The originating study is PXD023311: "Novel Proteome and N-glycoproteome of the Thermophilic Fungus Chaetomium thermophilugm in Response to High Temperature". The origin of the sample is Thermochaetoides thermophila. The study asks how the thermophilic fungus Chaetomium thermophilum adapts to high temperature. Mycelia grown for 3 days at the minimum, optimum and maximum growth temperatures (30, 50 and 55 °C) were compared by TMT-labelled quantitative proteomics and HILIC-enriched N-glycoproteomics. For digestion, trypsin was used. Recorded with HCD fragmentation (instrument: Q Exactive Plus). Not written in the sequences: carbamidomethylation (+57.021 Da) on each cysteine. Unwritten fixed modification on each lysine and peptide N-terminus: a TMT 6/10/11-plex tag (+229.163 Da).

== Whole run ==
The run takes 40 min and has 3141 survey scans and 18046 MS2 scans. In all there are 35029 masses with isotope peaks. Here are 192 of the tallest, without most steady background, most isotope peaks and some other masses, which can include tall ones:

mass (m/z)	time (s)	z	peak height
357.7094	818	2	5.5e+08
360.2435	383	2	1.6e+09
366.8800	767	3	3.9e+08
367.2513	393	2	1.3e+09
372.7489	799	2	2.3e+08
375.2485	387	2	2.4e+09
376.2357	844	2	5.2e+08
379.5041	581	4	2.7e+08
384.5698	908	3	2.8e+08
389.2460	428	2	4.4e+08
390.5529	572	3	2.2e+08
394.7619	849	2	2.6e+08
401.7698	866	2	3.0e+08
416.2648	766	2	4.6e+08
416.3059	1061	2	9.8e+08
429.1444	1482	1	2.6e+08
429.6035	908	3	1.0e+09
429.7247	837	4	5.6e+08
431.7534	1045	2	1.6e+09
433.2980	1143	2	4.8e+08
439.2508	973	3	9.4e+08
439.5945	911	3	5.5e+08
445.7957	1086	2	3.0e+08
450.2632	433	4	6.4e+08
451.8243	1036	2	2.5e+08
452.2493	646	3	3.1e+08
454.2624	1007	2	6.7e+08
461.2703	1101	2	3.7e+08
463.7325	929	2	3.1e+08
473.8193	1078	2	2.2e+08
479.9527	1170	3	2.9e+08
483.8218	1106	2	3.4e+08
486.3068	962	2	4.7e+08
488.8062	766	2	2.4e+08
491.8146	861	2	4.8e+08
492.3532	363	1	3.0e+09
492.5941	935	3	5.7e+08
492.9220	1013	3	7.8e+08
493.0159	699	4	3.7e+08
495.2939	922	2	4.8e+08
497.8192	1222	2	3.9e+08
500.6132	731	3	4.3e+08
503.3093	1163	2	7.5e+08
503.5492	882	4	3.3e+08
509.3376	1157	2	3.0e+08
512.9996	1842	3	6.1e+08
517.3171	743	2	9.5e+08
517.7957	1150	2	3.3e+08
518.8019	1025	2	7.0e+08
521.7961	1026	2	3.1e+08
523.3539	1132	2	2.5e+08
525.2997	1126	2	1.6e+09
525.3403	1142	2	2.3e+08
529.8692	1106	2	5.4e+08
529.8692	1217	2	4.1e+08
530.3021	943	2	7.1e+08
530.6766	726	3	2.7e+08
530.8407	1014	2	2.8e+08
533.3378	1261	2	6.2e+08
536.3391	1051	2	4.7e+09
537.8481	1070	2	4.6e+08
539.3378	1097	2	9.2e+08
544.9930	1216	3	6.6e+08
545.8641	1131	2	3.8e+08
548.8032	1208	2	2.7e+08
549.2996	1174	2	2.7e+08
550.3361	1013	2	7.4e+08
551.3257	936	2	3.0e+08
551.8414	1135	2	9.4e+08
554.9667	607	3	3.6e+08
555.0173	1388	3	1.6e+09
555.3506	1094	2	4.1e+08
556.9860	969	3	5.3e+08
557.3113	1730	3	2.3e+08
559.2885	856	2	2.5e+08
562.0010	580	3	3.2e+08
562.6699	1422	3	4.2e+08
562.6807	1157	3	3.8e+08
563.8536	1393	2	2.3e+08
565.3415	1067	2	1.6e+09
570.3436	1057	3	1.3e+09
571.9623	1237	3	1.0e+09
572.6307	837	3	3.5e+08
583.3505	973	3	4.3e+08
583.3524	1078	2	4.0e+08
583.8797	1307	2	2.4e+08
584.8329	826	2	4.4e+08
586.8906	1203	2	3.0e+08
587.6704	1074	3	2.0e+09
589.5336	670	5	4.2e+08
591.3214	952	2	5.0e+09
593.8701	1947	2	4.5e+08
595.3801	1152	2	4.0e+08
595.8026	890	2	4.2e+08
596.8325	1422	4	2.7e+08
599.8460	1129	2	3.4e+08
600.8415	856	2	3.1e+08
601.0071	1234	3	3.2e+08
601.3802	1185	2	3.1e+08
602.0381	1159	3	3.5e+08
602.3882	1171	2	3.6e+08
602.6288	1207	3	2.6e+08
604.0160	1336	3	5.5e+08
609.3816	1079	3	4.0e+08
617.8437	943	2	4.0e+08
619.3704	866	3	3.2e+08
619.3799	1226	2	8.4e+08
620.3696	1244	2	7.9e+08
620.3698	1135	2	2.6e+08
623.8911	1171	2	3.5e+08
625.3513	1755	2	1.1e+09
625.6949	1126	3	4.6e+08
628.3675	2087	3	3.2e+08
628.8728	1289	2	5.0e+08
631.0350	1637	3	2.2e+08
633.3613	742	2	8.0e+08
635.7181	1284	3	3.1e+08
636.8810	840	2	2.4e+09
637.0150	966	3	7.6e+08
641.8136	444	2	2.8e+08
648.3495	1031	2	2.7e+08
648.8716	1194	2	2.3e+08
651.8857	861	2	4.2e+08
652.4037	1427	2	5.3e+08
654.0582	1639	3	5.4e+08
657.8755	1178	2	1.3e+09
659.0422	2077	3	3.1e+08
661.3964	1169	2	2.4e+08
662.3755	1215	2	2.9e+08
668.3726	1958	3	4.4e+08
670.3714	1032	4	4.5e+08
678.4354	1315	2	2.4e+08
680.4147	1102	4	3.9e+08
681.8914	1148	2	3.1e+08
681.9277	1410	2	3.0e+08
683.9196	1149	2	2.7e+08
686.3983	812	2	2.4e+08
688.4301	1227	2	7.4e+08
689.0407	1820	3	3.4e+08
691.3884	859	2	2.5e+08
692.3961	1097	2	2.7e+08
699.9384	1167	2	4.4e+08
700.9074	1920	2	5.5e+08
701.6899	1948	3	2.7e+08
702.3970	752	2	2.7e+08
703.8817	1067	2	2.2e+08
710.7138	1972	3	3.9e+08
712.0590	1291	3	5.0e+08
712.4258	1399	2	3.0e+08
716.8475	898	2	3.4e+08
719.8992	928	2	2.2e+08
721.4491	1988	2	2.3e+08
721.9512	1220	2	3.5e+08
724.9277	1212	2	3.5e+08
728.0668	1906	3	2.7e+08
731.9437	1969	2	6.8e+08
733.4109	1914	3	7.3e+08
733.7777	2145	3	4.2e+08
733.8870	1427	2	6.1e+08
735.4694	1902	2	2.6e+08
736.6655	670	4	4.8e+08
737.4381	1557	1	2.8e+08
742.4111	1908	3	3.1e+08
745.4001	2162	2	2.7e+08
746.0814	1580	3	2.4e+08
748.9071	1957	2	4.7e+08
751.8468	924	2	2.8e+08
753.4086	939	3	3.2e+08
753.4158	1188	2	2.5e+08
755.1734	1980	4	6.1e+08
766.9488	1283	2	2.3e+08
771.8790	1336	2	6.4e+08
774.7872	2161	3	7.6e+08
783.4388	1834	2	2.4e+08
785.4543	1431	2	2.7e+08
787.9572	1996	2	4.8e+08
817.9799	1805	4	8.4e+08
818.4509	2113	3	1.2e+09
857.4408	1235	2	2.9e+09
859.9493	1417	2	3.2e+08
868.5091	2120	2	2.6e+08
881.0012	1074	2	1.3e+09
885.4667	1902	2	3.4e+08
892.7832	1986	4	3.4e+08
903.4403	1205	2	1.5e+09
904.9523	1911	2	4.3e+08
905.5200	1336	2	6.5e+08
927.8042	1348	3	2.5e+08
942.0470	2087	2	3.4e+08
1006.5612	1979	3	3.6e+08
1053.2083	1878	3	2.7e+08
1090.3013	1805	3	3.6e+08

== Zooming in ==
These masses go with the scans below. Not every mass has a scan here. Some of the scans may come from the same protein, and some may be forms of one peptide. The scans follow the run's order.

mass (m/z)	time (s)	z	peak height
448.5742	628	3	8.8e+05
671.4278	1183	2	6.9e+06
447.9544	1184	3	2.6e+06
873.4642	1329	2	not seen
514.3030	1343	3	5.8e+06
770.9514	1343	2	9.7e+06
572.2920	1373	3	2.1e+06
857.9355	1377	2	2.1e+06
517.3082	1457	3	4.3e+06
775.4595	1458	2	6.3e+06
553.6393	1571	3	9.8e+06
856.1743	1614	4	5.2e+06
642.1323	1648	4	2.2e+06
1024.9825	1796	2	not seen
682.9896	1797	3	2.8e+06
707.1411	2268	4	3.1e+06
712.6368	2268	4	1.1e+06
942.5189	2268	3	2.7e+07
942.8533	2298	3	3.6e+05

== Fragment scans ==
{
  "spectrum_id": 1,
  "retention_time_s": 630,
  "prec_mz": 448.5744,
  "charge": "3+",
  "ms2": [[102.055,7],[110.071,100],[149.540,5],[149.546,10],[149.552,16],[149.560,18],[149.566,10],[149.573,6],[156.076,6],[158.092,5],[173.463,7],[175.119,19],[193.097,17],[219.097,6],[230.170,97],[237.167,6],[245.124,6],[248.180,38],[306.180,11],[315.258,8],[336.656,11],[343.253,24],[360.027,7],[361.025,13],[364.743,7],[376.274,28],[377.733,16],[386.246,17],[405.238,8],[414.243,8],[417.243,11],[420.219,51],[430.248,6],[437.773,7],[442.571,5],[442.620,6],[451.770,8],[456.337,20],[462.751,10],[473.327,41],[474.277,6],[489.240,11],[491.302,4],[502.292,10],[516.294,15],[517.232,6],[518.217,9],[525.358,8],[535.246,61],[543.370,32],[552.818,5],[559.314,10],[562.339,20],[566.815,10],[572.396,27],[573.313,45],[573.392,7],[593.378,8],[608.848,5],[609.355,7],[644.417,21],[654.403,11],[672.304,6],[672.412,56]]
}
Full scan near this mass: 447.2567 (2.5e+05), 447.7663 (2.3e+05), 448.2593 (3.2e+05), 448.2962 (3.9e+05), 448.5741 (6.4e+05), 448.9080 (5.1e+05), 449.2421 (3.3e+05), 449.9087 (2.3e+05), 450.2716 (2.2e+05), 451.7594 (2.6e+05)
Peptide call: IISEHN[Deamidated]GTSR
Match confidence: 0.99
Peak assignments: 102.055 [E immonium] | 110.071 [H immonium] | 158.092 [y1-NH3] | 175.119 [y1] | 230.170 [intact tag] | 245.124 [y2-NH3] | 315.258 [a1] | 336.656 [y6(2+)] | 343.253 [b1] | 405.238 [b5(2+)] | 420.219 [y4] | 442.571 [precursor-H2O(3+)] | 456.337 [b2] | 462.751 [b6(2+)] | 517.232 [y5-H2O] | 518.217 [y5-NH3] | 525.358 [b3-H2O] | 535.246 [y5] | 543.370 [b3] | 644.417 [a4] | 654.403 [b4-H2O] | 672.304 [y6] | 672.412 [b4]

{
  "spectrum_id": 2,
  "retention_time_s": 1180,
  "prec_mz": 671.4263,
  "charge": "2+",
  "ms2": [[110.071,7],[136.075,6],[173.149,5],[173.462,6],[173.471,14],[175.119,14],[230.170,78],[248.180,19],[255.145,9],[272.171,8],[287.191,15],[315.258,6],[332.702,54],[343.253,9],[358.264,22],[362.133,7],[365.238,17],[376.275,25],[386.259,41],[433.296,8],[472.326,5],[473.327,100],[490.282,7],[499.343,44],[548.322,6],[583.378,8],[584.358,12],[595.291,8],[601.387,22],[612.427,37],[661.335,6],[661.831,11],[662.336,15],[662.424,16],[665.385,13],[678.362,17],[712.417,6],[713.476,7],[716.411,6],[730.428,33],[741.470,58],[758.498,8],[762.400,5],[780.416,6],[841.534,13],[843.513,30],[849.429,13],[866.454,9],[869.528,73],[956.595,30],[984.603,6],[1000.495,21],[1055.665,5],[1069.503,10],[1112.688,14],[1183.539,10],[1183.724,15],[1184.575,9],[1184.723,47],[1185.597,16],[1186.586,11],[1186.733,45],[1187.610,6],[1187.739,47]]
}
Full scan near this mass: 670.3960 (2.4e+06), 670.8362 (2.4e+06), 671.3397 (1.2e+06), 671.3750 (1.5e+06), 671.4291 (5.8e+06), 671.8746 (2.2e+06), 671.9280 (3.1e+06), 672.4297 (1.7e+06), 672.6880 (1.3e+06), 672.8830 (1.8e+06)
Peptide call: GVLLEQPK
Match confidence: 0.99
Peak assignments: 230.170 [intact tag] | 287.191 [b1] | 358.264 [a2] | 376.275 [y1] | 386.259 [b2] | 473.327 [y2] | 499.343 [b3] | 583.378 [y3-H2O] | 584.358 [y3-NH3] | 601.387 [y3] | 612.427 [b4] | 662.424 [precursor-H2O(2+)] | 712.417 [y4-H2O] | 713.476 [a5] | 730.428 [y4] | 741.470 [b5] | 841.534 [a6] | 843.513 [y5] | 869.528 [b6] | 956.595 [y6] | 1055.665 [y7]
Further peaks fit a co-eluting peptide: IGYDMASK/2 at m/z 671.87, with 665.385 [y4] | 678.362 [b4] | 780.416 [y5] | 1000.495 [y7]

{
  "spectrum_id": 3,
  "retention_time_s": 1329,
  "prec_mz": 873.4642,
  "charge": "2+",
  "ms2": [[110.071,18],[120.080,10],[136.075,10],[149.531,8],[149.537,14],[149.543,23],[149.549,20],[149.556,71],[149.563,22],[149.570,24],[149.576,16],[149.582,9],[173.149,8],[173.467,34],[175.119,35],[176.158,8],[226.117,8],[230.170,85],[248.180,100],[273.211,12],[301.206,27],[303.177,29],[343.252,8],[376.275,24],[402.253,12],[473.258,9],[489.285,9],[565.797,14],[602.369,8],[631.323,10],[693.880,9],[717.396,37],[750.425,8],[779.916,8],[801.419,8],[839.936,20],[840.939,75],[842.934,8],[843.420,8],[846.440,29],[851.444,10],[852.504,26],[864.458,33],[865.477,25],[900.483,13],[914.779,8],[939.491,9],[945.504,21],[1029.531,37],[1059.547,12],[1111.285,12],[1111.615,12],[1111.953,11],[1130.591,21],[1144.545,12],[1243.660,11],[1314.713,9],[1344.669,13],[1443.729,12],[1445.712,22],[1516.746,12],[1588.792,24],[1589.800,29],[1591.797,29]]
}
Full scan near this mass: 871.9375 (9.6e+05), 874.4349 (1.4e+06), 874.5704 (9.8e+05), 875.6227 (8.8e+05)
Peptide call: ATSLDEVNALAQ[Deamidated]QR
Match confidence: 0.95
Peak assignments: 175.119 [y1] | 230.170 [intact tag] | 273.211 [a1] | 301.206 [b1] | 303.177 [y2] | 402.253 [b2] | 489.285 [b3] | 602.369 [b4] | 717.396 [b5] | 801.419 [y7] | 846.440 [b6] | 864.458 [precursor-H2O(2+)] | 900.483 [y8] | 945.504 [b7] | 1029.531 [y9] | 1059.547 [b8] | 1130.591 [b9] | 1144.545 [y10] | 1243.660 [b10] | 1314.713 [b11] | 1344.669 [y12] | 1443.729 [b12] | 1445.712 [y13]

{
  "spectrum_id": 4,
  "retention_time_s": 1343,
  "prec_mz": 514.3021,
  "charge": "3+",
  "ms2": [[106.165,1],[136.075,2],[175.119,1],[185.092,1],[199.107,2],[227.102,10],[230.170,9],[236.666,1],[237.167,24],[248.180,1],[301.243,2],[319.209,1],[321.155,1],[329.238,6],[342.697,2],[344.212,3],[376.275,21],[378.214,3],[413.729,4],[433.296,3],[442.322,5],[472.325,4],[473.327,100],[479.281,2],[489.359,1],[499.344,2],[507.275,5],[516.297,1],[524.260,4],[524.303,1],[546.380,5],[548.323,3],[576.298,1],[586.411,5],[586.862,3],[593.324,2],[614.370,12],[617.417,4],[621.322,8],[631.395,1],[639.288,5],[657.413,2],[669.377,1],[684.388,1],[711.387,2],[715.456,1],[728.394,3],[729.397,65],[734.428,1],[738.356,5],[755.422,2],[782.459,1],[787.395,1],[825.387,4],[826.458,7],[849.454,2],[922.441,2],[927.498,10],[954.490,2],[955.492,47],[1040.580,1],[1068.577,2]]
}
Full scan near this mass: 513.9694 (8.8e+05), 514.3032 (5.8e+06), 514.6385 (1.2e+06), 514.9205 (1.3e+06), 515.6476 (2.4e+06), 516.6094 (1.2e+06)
Peptide call: VLGDDPEIPK
Match confidence: 0.99
Peak assignments: 199.107 [int(PE-CO)] | 227.102 [int(PE)] | 230.170 [intact tag] | 237.167 [y2(2+)] | 301.243 [a1] | 329.238 [b1] | 376.275 [y1] | 442.322 [b2] | 473.327 [y2] | 499.344 [b3] | 586.411 [y3] | 614.370 [b4] | 711.387 [b5-H2O] | 715.456 [y4] | 729.397 [b5] | 927.498 [a7] | 955.492 [b7] | 1040.580 [a8] | 1068.577 [b8]
Further peaks fit a co-eluting peptide: NYNPSVDWYR/3 at m/z 514.92, with 175.119 [y1] | 507.275 [b2] | 524.260 [y3] | 621.322 [b3] | 639.288 [y4] | 738.356 [y5] | 825.387 [y6] | 922.441 [y7]

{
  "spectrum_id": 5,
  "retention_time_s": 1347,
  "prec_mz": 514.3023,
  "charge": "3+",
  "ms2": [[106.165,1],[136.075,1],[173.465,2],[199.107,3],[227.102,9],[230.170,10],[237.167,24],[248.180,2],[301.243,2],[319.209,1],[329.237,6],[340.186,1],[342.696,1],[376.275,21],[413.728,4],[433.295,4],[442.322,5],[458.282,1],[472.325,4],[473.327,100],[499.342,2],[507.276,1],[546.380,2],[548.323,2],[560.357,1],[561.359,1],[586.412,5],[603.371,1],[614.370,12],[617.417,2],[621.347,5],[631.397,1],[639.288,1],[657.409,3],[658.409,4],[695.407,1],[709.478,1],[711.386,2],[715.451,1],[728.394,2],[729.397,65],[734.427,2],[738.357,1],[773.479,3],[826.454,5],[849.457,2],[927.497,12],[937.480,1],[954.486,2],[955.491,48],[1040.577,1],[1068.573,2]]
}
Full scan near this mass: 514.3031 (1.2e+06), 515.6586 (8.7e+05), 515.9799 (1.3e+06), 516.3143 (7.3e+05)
The same precursor as scan 4 and at about the same time. Recurring here: that scan's b5, b7, b8, y1, y2, y2(2+), y3 and y4.
Peptide call: VLGDDPEIPK
Match confidence: 0.99
Peak assignments: 199.107 [int(PE-CO)] | 227.102 [int(PE)] | 230.170 [intact tag] | 237.167 [y2(2+)] | 301.243 [a1] | 329.237 [b1] | 340.186 [int(PEI)] | 376.275 [y1] | 442.322 [b2] | 473.327 [y2] | 499.342 [b3] | 586.412 [y3] | 614.370 [b4] | 711.386 [b5-H2O] | 715.451 [y4] | 729.397 [b5] | 826.454 [b6] | 927.497 [a7] | 937.480 [b7-H2O] | 955.491 [b7] | 1040.577 [a8] | 1068.573 [b8]

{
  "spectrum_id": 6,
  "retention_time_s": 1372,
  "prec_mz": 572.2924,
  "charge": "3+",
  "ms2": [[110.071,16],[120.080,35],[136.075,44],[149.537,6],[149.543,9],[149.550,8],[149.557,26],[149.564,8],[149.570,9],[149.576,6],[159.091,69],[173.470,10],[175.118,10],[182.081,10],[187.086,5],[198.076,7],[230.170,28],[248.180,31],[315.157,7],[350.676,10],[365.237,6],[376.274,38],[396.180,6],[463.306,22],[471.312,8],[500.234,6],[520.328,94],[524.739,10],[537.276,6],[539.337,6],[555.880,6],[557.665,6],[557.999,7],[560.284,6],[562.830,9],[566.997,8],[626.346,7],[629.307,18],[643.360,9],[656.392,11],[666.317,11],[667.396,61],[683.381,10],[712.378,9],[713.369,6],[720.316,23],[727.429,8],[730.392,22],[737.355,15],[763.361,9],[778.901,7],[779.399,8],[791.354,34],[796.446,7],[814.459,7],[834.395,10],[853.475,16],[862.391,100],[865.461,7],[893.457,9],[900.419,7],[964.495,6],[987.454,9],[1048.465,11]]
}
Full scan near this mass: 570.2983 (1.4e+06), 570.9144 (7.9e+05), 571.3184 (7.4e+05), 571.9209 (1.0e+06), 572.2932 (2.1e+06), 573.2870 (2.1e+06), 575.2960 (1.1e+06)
Peptide call: ESGGCAAWFGSK
Match confidence: 0.99
Peak assignments: 120.080 [F immonium] | 159.091 [W immonium] | 230.170 [intact tag] | 376.274 [y1] | 463.306 [y2] | 520.328 [y3] | 560.284 [b4] | 667.396 [y4] | 720.316 [b5] | 763.361 [a6] | 791.354 [b6] | 834.395 [a7] | 853.475 [y5] | 862.391 [b7] | 1048.465 [b8]

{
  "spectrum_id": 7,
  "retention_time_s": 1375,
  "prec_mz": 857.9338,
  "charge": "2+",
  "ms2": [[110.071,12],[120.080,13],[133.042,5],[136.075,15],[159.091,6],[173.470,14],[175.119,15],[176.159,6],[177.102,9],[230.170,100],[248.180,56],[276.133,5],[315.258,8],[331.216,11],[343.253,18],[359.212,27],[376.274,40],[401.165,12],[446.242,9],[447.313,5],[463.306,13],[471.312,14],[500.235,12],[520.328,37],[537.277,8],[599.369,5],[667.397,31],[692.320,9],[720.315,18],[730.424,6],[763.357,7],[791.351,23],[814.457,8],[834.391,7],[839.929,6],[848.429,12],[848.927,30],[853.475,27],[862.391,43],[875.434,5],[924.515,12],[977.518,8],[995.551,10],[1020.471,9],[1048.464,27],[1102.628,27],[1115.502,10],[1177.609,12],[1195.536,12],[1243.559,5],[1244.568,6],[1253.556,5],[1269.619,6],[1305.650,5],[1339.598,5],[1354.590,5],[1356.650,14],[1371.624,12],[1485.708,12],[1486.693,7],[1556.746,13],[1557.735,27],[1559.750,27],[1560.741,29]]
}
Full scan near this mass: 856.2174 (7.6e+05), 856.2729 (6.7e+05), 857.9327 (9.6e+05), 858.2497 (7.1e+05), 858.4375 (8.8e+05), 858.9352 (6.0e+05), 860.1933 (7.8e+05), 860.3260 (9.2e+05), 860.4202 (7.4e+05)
The same neutral mass as scan 6, at another charge and at about the same time. The peaks in common include scan 6's b6, b7, b8, y1, y2, y3, y4 and y5.
Peptide call: ESGGCAAWFGSK
Match confidence: 0.99
Peak assignments: 120.080 [F immonium] | 133.042 [C(cam) immonium] | 159.091 [W immonium] | 230.170 [intact tag] | 331.216 [a1] | 359.212 [b1] | 376.274 [y1] | 446.242 [b2] | 463.306 [y2] | 520.328 [y3] | 667.397 [y4] | 692.320 [a5] | 720.315 [b5] | 763.357 [a6] | 791.351 [b6] | 834.391 [a7] | 848.927 [precursor-H2O(2+)] | 853.475 [y5] | 862.391 [b7] | 924.515 [y6] | 995.551 [y7] | 1020.471 [a8] | 1048.464 [b8] | 1195.536 [b9] | 1269.619 [y10] | 1339.598 [b11] | 1356.650 [y11]
Further peaks fit a co-eluting peptide: LQQGASYAEQFSR/2 at m/z 857.44, with 175.119 [y1] | 471.312 [b2] | 537.277 [y4] | 599.369 [b3] | 814.457 [b6] | 977.518 [b7] | 1115.502 [y10] | 1243.559 [y11] | 1371.624 [y12]

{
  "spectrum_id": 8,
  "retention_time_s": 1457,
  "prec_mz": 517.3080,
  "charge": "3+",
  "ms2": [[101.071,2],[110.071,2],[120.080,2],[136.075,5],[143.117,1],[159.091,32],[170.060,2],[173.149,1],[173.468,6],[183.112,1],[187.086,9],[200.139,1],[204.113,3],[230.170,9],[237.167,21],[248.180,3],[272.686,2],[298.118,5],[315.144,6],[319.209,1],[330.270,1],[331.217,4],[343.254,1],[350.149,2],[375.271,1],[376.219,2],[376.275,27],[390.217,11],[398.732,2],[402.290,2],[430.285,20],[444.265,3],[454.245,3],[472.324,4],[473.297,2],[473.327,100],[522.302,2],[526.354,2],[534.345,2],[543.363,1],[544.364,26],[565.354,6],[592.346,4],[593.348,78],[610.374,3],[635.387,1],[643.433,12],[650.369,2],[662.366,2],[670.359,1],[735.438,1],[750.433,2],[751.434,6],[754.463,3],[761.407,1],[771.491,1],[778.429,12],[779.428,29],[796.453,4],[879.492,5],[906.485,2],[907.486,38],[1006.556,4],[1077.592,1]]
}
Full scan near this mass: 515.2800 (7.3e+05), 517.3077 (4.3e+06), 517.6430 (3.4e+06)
Peptide call: TVYWQVAPK
Match confidence: 0.99
Peak assignments: 101.071 [Q immonium] | 136.075 [Y immonium] | 159.091 [W immonium] | 230.170 [intact tag] | 237.167 [y2(2+)] | 272.686 [y3(2+)] | 315.144 [int(WQ)] | 331.217 [b1] | 350.149 [int(YW)] | 376.275 [y1] | 402.290 [a2] | 430.285 [b2] | 473.327 [y2] | 526.354 [y3-H2O] | 544.364 [y3] | 565.354 [a3] | 593.348 [b3] | 643.433 [y4] | 751.434 [a4] | 754.463 [y5-NH3] | 771.491 [y5] | 779.428 [b4] | 879.492 [a5] | 907.486 [b5] | 1006.556 [b6] | 1077.592 [b7]

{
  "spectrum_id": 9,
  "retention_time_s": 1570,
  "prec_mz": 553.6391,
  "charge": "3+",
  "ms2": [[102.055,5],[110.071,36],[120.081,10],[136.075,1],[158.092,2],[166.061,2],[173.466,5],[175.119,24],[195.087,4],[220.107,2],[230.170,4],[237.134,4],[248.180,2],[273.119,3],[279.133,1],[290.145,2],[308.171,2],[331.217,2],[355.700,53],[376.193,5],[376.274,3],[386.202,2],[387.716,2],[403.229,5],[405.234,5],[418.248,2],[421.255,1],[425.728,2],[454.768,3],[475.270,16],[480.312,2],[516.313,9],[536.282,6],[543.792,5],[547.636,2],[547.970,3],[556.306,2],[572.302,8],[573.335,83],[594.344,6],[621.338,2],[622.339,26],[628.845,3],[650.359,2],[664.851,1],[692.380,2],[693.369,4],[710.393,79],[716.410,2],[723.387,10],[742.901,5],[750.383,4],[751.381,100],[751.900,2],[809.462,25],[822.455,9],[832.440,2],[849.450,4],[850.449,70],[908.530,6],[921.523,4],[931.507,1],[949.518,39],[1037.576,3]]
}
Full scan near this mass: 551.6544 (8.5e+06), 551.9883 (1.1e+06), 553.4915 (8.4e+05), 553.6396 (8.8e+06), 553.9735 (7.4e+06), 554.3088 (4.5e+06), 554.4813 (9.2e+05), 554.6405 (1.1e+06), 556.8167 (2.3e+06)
Peptide call: TSGFEVVHGLLDR
Match confidence: 0.99
Peak assignments: 102.055 [E immonium] | 110.071 [H immonium] | 120.081 [F immonium] | 158.092 [y1-NH3] | 175.119 [y1] | 195.087 [int(HG)] | 230.170 [intact tag] | 237.134 [int(VH)] | 273.119 [y2-NH3] | 290.145 [y2] | 308.171 [int(HGL)] | 331.217 [b1] | 355.700 [y6(2+)] | 386.202 [y3-NH3] | 403.229 [y3] | 405.234 [y7(2+)] | 418.248 [b2] | 421.255 [int(HGLL)] | 454.768 [y8(2+)] | 475.270 [b3] | 516.313 [y4] | 543.792 [b8(2+)] | 547.636 [precursor-H2O(3+)] | 547.970 [precursor-H2O(3+) 13C] | 556.306 [y5-NH3] | 572.302 [b9(2+)] | 573.335 [y5] | 594.344 [a4] | 621.338 [y11(2+)] | 622.339 [b4] | 628.845 [b10(2+)] | 664.851 [y12(2+)] | 692.380 [y6-H2O] | 693.369 [y6-NH3] | 710.393 [y6] | 723.387 [a5] | 742.901 [b12(2+)] | 751.381 [b5] | 809.462 [y7] | 822.455 [a6] | 832.440 [b6-H2O] | 850.449 [b6] | 908.530 [y8] | 921.523 [a7] | 931.507 [b7-H2O] | 949.518 [b7] | 1037.576 [y9]

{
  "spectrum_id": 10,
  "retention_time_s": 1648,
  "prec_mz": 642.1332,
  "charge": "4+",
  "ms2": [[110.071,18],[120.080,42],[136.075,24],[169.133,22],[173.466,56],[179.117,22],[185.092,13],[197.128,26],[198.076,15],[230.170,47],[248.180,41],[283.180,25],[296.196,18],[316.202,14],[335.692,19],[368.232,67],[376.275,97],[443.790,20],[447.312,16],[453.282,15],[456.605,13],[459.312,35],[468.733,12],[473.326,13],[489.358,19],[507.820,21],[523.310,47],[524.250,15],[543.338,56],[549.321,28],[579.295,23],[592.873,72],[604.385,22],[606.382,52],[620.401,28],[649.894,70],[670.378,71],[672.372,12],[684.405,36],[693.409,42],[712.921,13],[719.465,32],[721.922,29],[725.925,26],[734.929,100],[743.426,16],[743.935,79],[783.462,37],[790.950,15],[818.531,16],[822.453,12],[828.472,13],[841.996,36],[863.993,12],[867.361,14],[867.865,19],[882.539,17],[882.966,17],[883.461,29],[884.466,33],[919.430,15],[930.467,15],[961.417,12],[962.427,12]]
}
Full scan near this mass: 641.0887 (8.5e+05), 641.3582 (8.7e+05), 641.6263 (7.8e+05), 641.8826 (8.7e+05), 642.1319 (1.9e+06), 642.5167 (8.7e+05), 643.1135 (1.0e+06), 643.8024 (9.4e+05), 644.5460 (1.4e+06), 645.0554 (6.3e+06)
Peptide call: KAIDQAVNSTPVVLFM[Oxidation]K isolated at M+1
Match confidence: 0.99
Peak assignments: 120.080 [F immonium] | 169.133 [int(PV-CO)] | 197.128 [int(PV)] | 230.170 [intact tag] | 296.196 [int(PVV)] | 335.692 [y3(2+)] | 376.275 [y1] | 443.790 [b4(2+)] | 459.312 [y2-CH4SO] | 507.820 [b5(2+)] | 523.310 [y2] | 543.338 [b6(2+)] | 592.873 [b7(2+)] | 606.382 [y3-CH4SO] | 649.894 [b8(2+)] | 670.378 [y3] | 684.405 [b9-H2O(2+)] | 693.409 [b9(2+)] | 719.465 [y4-CH4SO] | 734.929 [b10-H2O(2+)] | 743.935 [b10(2+)] | 783.462 [y4] | 818.531 [y5-CH4SO] | 841.996 [b12(2+)]

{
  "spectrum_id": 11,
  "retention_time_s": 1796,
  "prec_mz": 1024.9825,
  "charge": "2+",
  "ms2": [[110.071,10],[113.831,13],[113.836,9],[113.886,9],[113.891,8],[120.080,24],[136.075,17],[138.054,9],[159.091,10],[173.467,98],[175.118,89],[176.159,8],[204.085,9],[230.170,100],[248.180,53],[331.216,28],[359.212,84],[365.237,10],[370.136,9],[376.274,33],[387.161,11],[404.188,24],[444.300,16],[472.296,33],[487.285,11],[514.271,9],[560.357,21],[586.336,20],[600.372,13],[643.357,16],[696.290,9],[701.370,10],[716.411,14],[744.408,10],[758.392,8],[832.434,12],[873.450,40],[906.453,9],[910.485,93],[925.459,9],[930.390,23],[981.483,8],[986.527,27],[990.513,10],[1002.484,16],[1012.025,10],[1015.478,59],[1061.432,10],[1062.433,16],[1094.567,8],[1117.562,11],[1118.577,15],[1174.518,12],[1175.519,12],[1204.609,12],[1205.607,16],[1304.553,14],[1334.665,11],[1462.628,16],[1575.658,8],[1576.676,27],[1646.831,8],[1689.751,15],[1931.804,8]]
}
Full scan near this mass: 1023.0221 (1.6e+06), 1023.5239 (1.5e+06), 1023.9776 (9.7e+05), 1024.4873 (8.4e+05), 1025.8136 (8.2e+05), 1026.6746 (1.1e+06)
Peptide call: EINGTELMSFYENDR isolated at M+2
Match confidence: 0.99
Peak assignments: 120.080 [F immonium] | 136.075 [Y immonium] | 175.118 [y1] | 230.170 [intact tag] | 331.216 [a1] | 359.212 [b1] | 387.161 [y3-NH3] | 404.188 [y3] | 444.300 [a2] | 472.296 [b2] | 586.336 [b3] | 643.357 [b4] | 696.290 [y5] | 716.411 [a5] | 744.408 [b5] | 873.450 [b6] | 930.390 [y7] | 986.527 [b7] | 1015.478 [precursor-NH3(2+)] | 1061.432 [y8] | 1062.433 [y8 13C] | 1117.562 [b8] | 1174.518 [y9] | 1175.519 [y9 13C] | 1204.609 [b9] | 1205.607 [b9 13C] | 1334.665 [b10-NH3] | 1575.658 [y13]

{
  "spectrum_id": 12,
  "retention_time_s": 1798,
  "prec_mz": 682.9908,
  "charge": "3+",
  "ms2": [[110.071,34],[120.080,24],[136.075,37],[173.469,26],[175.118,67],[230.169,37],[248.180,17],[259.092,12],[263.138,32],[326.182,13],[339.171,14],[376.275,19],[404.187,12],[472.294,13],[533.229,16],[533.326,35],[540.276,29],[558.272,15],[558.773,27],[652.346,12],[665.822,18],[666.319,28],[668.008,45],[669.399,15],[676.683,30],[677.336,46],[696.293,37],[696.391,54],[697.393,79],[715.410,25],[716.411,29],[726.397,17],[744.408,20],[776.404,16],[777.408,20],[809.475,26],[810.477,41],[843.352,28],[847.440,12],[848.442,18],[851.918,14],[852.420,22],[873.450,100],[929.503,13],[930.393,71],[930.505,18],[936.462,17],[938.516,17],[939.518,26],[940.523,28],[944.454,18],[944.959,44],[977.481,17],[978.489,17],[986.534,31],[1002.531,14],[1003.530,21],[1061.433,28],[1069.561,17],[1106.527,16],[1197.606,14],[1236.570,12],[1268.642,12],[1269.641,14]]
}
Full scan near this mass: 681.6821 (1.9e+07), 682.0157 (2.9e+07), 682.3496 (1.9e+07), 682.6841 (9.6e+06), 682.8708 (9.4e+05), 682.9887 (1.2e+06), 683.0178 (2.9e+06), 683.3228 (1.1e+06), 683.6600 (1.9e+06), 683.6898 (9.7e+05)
Peptide call: EINGTELMSFYENDR
Match confidence: 0.99
Peak assignments: 120.080 [F immonium] | 136.075 [Y immonium] | 175.118 [y1] | 230.169 [intact tag] | 404.187 [y3] | 472.294 [b2] | 533.229 [y4] | 696.293 [y5] | 716.411 [a5] | 726.397 [b5-H2O] | 744.408 [b5] | 873.450 [b6] | 930.393 [y7] | 986.534 [b7] | 1061.433 [y8]
Further peaks fit a co-eluting peptide: FVGYLEEEAVHTYTR/3 at m/z 681.68, with 533.326 [b3] | 540.276 [y4] | 677.336 [y5] | 696.391 [b4] | 776.404 [y6] | 809.475 [b5] | 847.440 [y7] | 938.516 [b6]

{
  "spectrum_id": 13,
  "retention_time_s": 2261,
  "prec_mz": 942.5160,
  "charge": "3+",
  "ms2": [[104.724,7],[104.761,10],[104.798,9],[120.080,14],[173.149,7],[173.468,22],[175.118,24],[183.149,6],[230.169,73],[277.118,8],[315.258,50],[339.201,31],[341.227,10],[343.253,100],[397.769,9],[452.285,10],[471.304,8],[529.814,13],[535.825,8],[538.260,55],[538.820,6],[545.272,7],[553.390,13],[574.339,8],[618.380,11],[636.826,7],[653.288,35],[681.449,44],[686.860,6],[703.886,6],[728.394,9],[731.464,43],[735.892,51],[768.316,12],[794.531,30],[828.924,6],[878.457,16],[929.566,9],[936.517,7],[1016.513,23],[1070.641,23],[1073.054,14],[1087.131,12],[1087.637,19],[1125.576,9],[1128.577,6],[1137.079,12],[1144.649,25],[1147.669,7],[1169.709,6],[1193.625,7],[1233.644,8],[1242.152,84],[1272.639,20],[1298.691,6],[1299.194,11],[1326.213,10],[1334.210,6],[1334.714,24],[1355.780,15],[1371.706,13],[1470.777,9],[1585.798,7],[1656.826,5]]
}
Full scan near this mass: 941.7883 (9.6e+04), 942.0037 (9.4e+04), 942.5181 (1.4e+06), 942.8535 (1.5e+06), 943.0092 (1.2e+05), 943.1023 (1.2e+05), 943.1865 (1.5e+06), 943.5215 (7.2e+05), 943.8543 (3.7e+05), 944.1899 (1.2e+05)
Peptide call: LPLQIFEVADVVFKDDSFER
Match confidence: 0.99
Peak assignments: 120.080 [F immonium] | 175.118 [y1] | 230.169 [intact tag] | 277.118 [int(FE)] | 315.258 [a1] | 339.201 [int(PLQ)] | 343.253 [b1] | 452.285 [int(PLQI)] | 538.260 [y4] | 553.390 [b3] | 636.826 [y8(2+)] | 653.288 [y5] | 681.449 [b4] | 728.394 [int(PLQIFE)] | 735.892 [y10(2+)] | 768.316 [y6] | 794.531 [b5] | 828.924 [y12(2+)] | 878.457 [y13(2+)] | 936.517 [precursor-H2O(3+)] | 1016.513 [y15(2+)] | 1070.641 [b7] | 1073.054 [y16(2+)] | 1087.131 [b15(2+)] | 1087.637 [b15(2+) 13C] | 1125.576 [y7] | 1128.577 [y17-NH3(2+)] | 1137.079 [y17(2+)] | 1144.649 [b16(2+)] | 1169.709 [b8] | 1193.625 [y18(2+)] | 1233.644 [y19-NH3(2+)] | 1242.152 [y19(2+)] | 1272.639 [y8] | 1326.213 [b19(2+)] | 1355.780 [b10] | 1371.706 [y9] | 1470.777 [y10] | 1585.798 [y11] | 1656.826 [y12]

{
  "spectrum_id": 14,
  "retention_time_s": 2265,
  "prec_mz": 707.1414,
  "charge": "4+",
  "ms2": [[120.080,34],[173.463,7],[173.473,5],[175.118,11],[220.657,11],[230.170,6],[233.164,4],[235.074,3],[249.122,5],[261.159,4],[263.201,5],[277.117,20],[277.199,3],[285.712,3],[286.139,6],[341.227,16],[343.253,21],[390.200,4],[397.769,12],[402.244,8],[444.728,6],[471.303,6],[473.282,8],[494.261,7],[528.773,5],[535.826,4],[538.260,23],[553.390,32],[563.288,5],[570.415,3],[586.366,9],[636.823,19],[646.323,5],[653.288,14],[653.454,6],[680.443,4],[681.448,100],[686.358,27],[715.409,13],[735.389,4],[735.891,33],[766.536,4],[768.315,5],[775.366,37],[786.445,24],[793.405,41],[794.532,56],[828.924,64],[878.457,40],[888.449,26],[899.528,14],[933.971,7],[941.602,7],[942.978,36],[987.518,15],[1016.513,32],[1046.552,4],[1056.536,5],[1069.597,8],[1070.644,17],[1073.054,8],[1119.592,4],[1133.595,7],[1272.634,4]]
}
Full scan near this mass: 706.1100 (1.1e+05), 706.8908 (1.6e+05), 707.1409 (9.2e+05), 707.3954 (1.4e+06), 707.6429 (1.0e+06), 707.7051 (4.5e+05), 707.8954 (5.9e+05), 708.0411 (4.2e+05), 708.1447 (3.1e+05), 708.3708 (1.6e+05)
The same neutral mass as scan 13, in a different charge state and at about the same time. The peaks in common include scan 13's y6, y8, y8(2+), y10(2+), y12(2+), y13(2+), y15(2+) and y16(2+).
Peptide call: LPLQIFEVADVVFKDDSFER
Match confidence: 0.99
Peak assignments: 120.080 [F immonium] | 175.118 [y1] | 230.170 [intact tag] | 233.164 [int(IF-CO)] | 249.122 [int(FE-CO)] | 261.159 [int(IF)] | 277.117 [int(FE)] | 286.139 [int(VAD)] | 343.253 [b1] | 390.200 [int(IFE)] | 538.260 [y4] | 553.390 [b3] | 563.288 [y7(2+)] | 636.823 [y8(2+)] | 653.288 [y5] | 653.454 [a4] | 681.448 [b4] | 686.358 [y9(2+)] | 735.389 [int(FKDD)] | 735.891 [y10(2+)] | 766.536 [a5] | 768.315 [y6] | 793.405 [y11(2+)] | 794.532 [b5] | 828.924 [y12(2+)] | 878.457 [y13(2+)] | 933.971 [y14-H2O(2+)] | 941.602 [b6] | 942.978 [y14(2+)] | 1016.513 [y15(2+)] | 1070.644 [b7] | 1073.054 [y16(2+)] | 1272.634 [y8]

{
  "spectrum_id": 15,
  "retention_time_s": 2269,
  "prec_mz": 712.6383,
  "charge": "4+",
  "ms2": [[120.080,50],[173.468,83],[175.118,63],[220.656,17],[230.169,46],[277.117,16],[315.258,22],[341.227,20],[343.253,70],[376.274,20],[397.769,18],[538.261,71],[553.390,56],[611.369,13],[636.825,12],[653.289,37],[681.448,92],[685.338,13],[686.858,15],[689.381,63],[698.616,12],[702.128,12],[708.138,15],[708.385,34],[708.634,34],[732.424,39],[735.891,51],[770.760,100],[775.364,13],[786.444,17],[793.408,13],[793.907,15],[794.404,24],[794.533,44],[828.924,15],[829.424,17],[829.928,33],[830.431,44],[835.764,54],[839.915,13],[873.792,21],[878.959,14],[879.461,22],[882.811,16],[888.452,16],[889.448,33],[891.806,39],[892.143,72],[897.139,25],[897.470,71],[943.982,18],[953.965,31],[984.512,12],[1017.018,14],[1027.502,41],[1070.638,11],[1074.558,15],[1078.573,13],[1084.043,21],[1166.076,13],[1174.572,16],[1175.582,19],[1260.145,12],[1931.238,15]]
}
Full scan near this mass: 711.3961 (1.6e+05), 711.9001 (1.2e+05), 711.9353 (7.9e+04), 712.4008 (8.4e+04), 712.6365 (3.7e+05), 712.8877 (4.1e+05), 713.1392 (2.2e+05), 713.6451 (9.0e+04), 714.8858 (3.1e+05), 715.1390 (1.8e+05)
Peptide call: unassigned

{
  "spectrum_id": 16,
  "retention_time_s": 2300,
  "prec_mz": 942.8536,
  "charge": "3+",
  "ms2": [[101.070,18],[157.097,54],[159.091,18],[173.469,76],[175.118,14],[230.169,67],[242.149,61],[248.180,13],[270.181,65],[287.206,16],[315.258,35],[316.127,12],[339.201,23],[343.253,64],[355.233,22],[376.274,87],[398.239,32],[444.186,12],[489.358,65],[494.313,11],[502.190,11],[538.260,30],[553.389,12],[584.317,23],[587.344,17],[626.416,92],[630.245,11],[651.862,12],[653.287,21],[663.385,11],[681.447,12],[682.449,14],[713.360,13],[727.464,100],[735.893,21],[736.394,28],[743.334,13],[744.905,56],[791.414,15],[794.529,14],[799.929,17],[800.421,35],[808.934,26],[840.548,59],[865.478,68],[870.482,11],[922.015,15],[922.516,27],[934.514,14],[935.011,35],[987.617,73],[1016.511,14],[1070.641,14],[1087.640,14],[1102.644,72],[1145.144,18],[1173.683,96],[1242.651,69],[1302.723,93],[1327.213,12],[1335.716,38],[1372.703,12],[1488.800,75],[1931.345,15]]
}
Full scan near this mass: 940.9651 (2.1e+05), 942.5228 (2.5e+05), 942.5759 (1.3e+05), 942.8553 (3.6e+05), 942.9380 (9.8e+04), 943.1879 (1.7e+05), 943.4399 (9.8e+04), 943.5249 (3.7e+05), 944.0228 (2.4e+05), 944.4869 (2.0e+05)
Peptide call: LPLQIFEVADVVFKDDSFER isolated at M+1
Match confidence: 0.90
Peak assignments: 101.070 [Q immonium] | 175.118 [y1] | 230.169 [intact tag] | 315.258 [a1] | 343.253 [b1] | 538.260 [y4] | 553.389 [b3] | 653.287 [y5] | 681.447 [b4] | 682.449 [b4 13C] | 735.893 [y10(2+)] | 736.394 [y10(2+) 13C] | 794.529 [b5] | 1016.511 [y15(2+)] | 1070.641 [b7]

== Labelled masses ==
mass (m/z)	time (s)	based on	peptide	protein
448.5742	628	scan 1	IISEHN[Deamidated]GTSR	phenylalanine--tRNA ligase (G0S5P2)
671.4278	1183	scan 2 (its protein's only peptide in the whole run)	GVLLEQPK	Monothiol glutaredoxin-5, mitochondrial (G0SFE8) (rests on one peptide)
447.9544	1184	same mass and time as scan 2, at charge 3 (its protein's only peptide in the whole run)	GVLLEQPK	Monothiol glutaredoxin-5, mitochondrial (G0SFE8) (rests on one peptide)
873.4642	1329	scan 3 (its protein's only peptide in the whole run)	ATSLDEVNALAQ[Deamidated]QR	ADI1 (rests on one peptide)
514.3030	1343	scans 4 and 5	VLGDDPEIPK	Uncharacterized protein (G0S489)
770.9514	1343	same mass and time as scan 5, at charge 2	VLGDDPEIPK	Uncharacterized protein (G0S489)
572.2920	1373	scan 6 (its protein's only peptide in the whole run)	ESGGCAAWFGSK	Putative mitochondrial ornithine carrier protein (G0SBQ8) (rests on one peptide)
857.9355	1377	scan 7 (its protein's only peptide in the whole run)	ESGGCAAWFGSK	Putative mitochondrial ornithine carrier protein (G0SBQ8) (rests on one peptide)
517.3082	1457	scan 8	TVYWQVAPK	Uncharacterized protein (G0S489)
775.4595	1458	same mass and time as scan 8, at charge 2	TVYWQVAPK	Uncharacterized protein (G0S489)
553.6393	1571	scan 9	TSGFEVVHGLLDR	phenylalanine--tRNA ligase (G0S5P2)
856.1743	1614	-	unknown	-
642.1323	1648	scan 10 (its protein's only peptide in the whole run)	KAIDQAVNSTPVVLFM[Oxidation]K isolated at M+1	Monothiol glutaredoxin-5, mitochondrial (G0SFE8) (rests on one peptide)
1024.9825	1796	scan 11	EINGTELMSFYENDR isolated at M+2	phenylalanine--tRNA ligase (G0S5P2)
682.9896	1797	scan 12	EINGTELMSFYENDR	phenylalanine--tRNA ligase (G0S5P2)
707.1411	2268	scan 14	LPLQIFEVADVVFKDDSFER	phenylalanine--tRNA ligase (G0S5P2)
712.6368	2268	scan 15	unknown	-
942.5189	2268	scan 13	LPLQIFEVADVVFKDDSFER	phenylalanine--tRNA ligase (G0S5P2)
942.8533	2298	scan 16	LPLQIFEVADVVFKDDSFER isolated at M+1	phenylalanine--tRNA ligase (G0S5P2)

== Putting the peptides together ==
- Scans 1, 9, 11, 12, 13, 14 and 16: 4 peptides of phenylalanine--tRNA ligase (CTHT_0024970, G0S5P2, Chaetomium thermophilum). These scans cover residues 182-196, 280-289, 463-482 and 498-510 of its 604 residues.
- Scans 2 and 10: 2 peptides of Monothiol glutaredoxin-5, mitochondrial (CTHT_0061790, G0SFE8, Chaetomium thermophilum). These scans cover residues 49-65 and 150-157 of its 171 residues.
- Scans 4, 5 and 8: 2 peptides of Uncharacterized protein (CTHT_0031120, G0S489, Chaetomium thermophilum). These scans cover residues 115-123 and 198-207 of its 340 residues.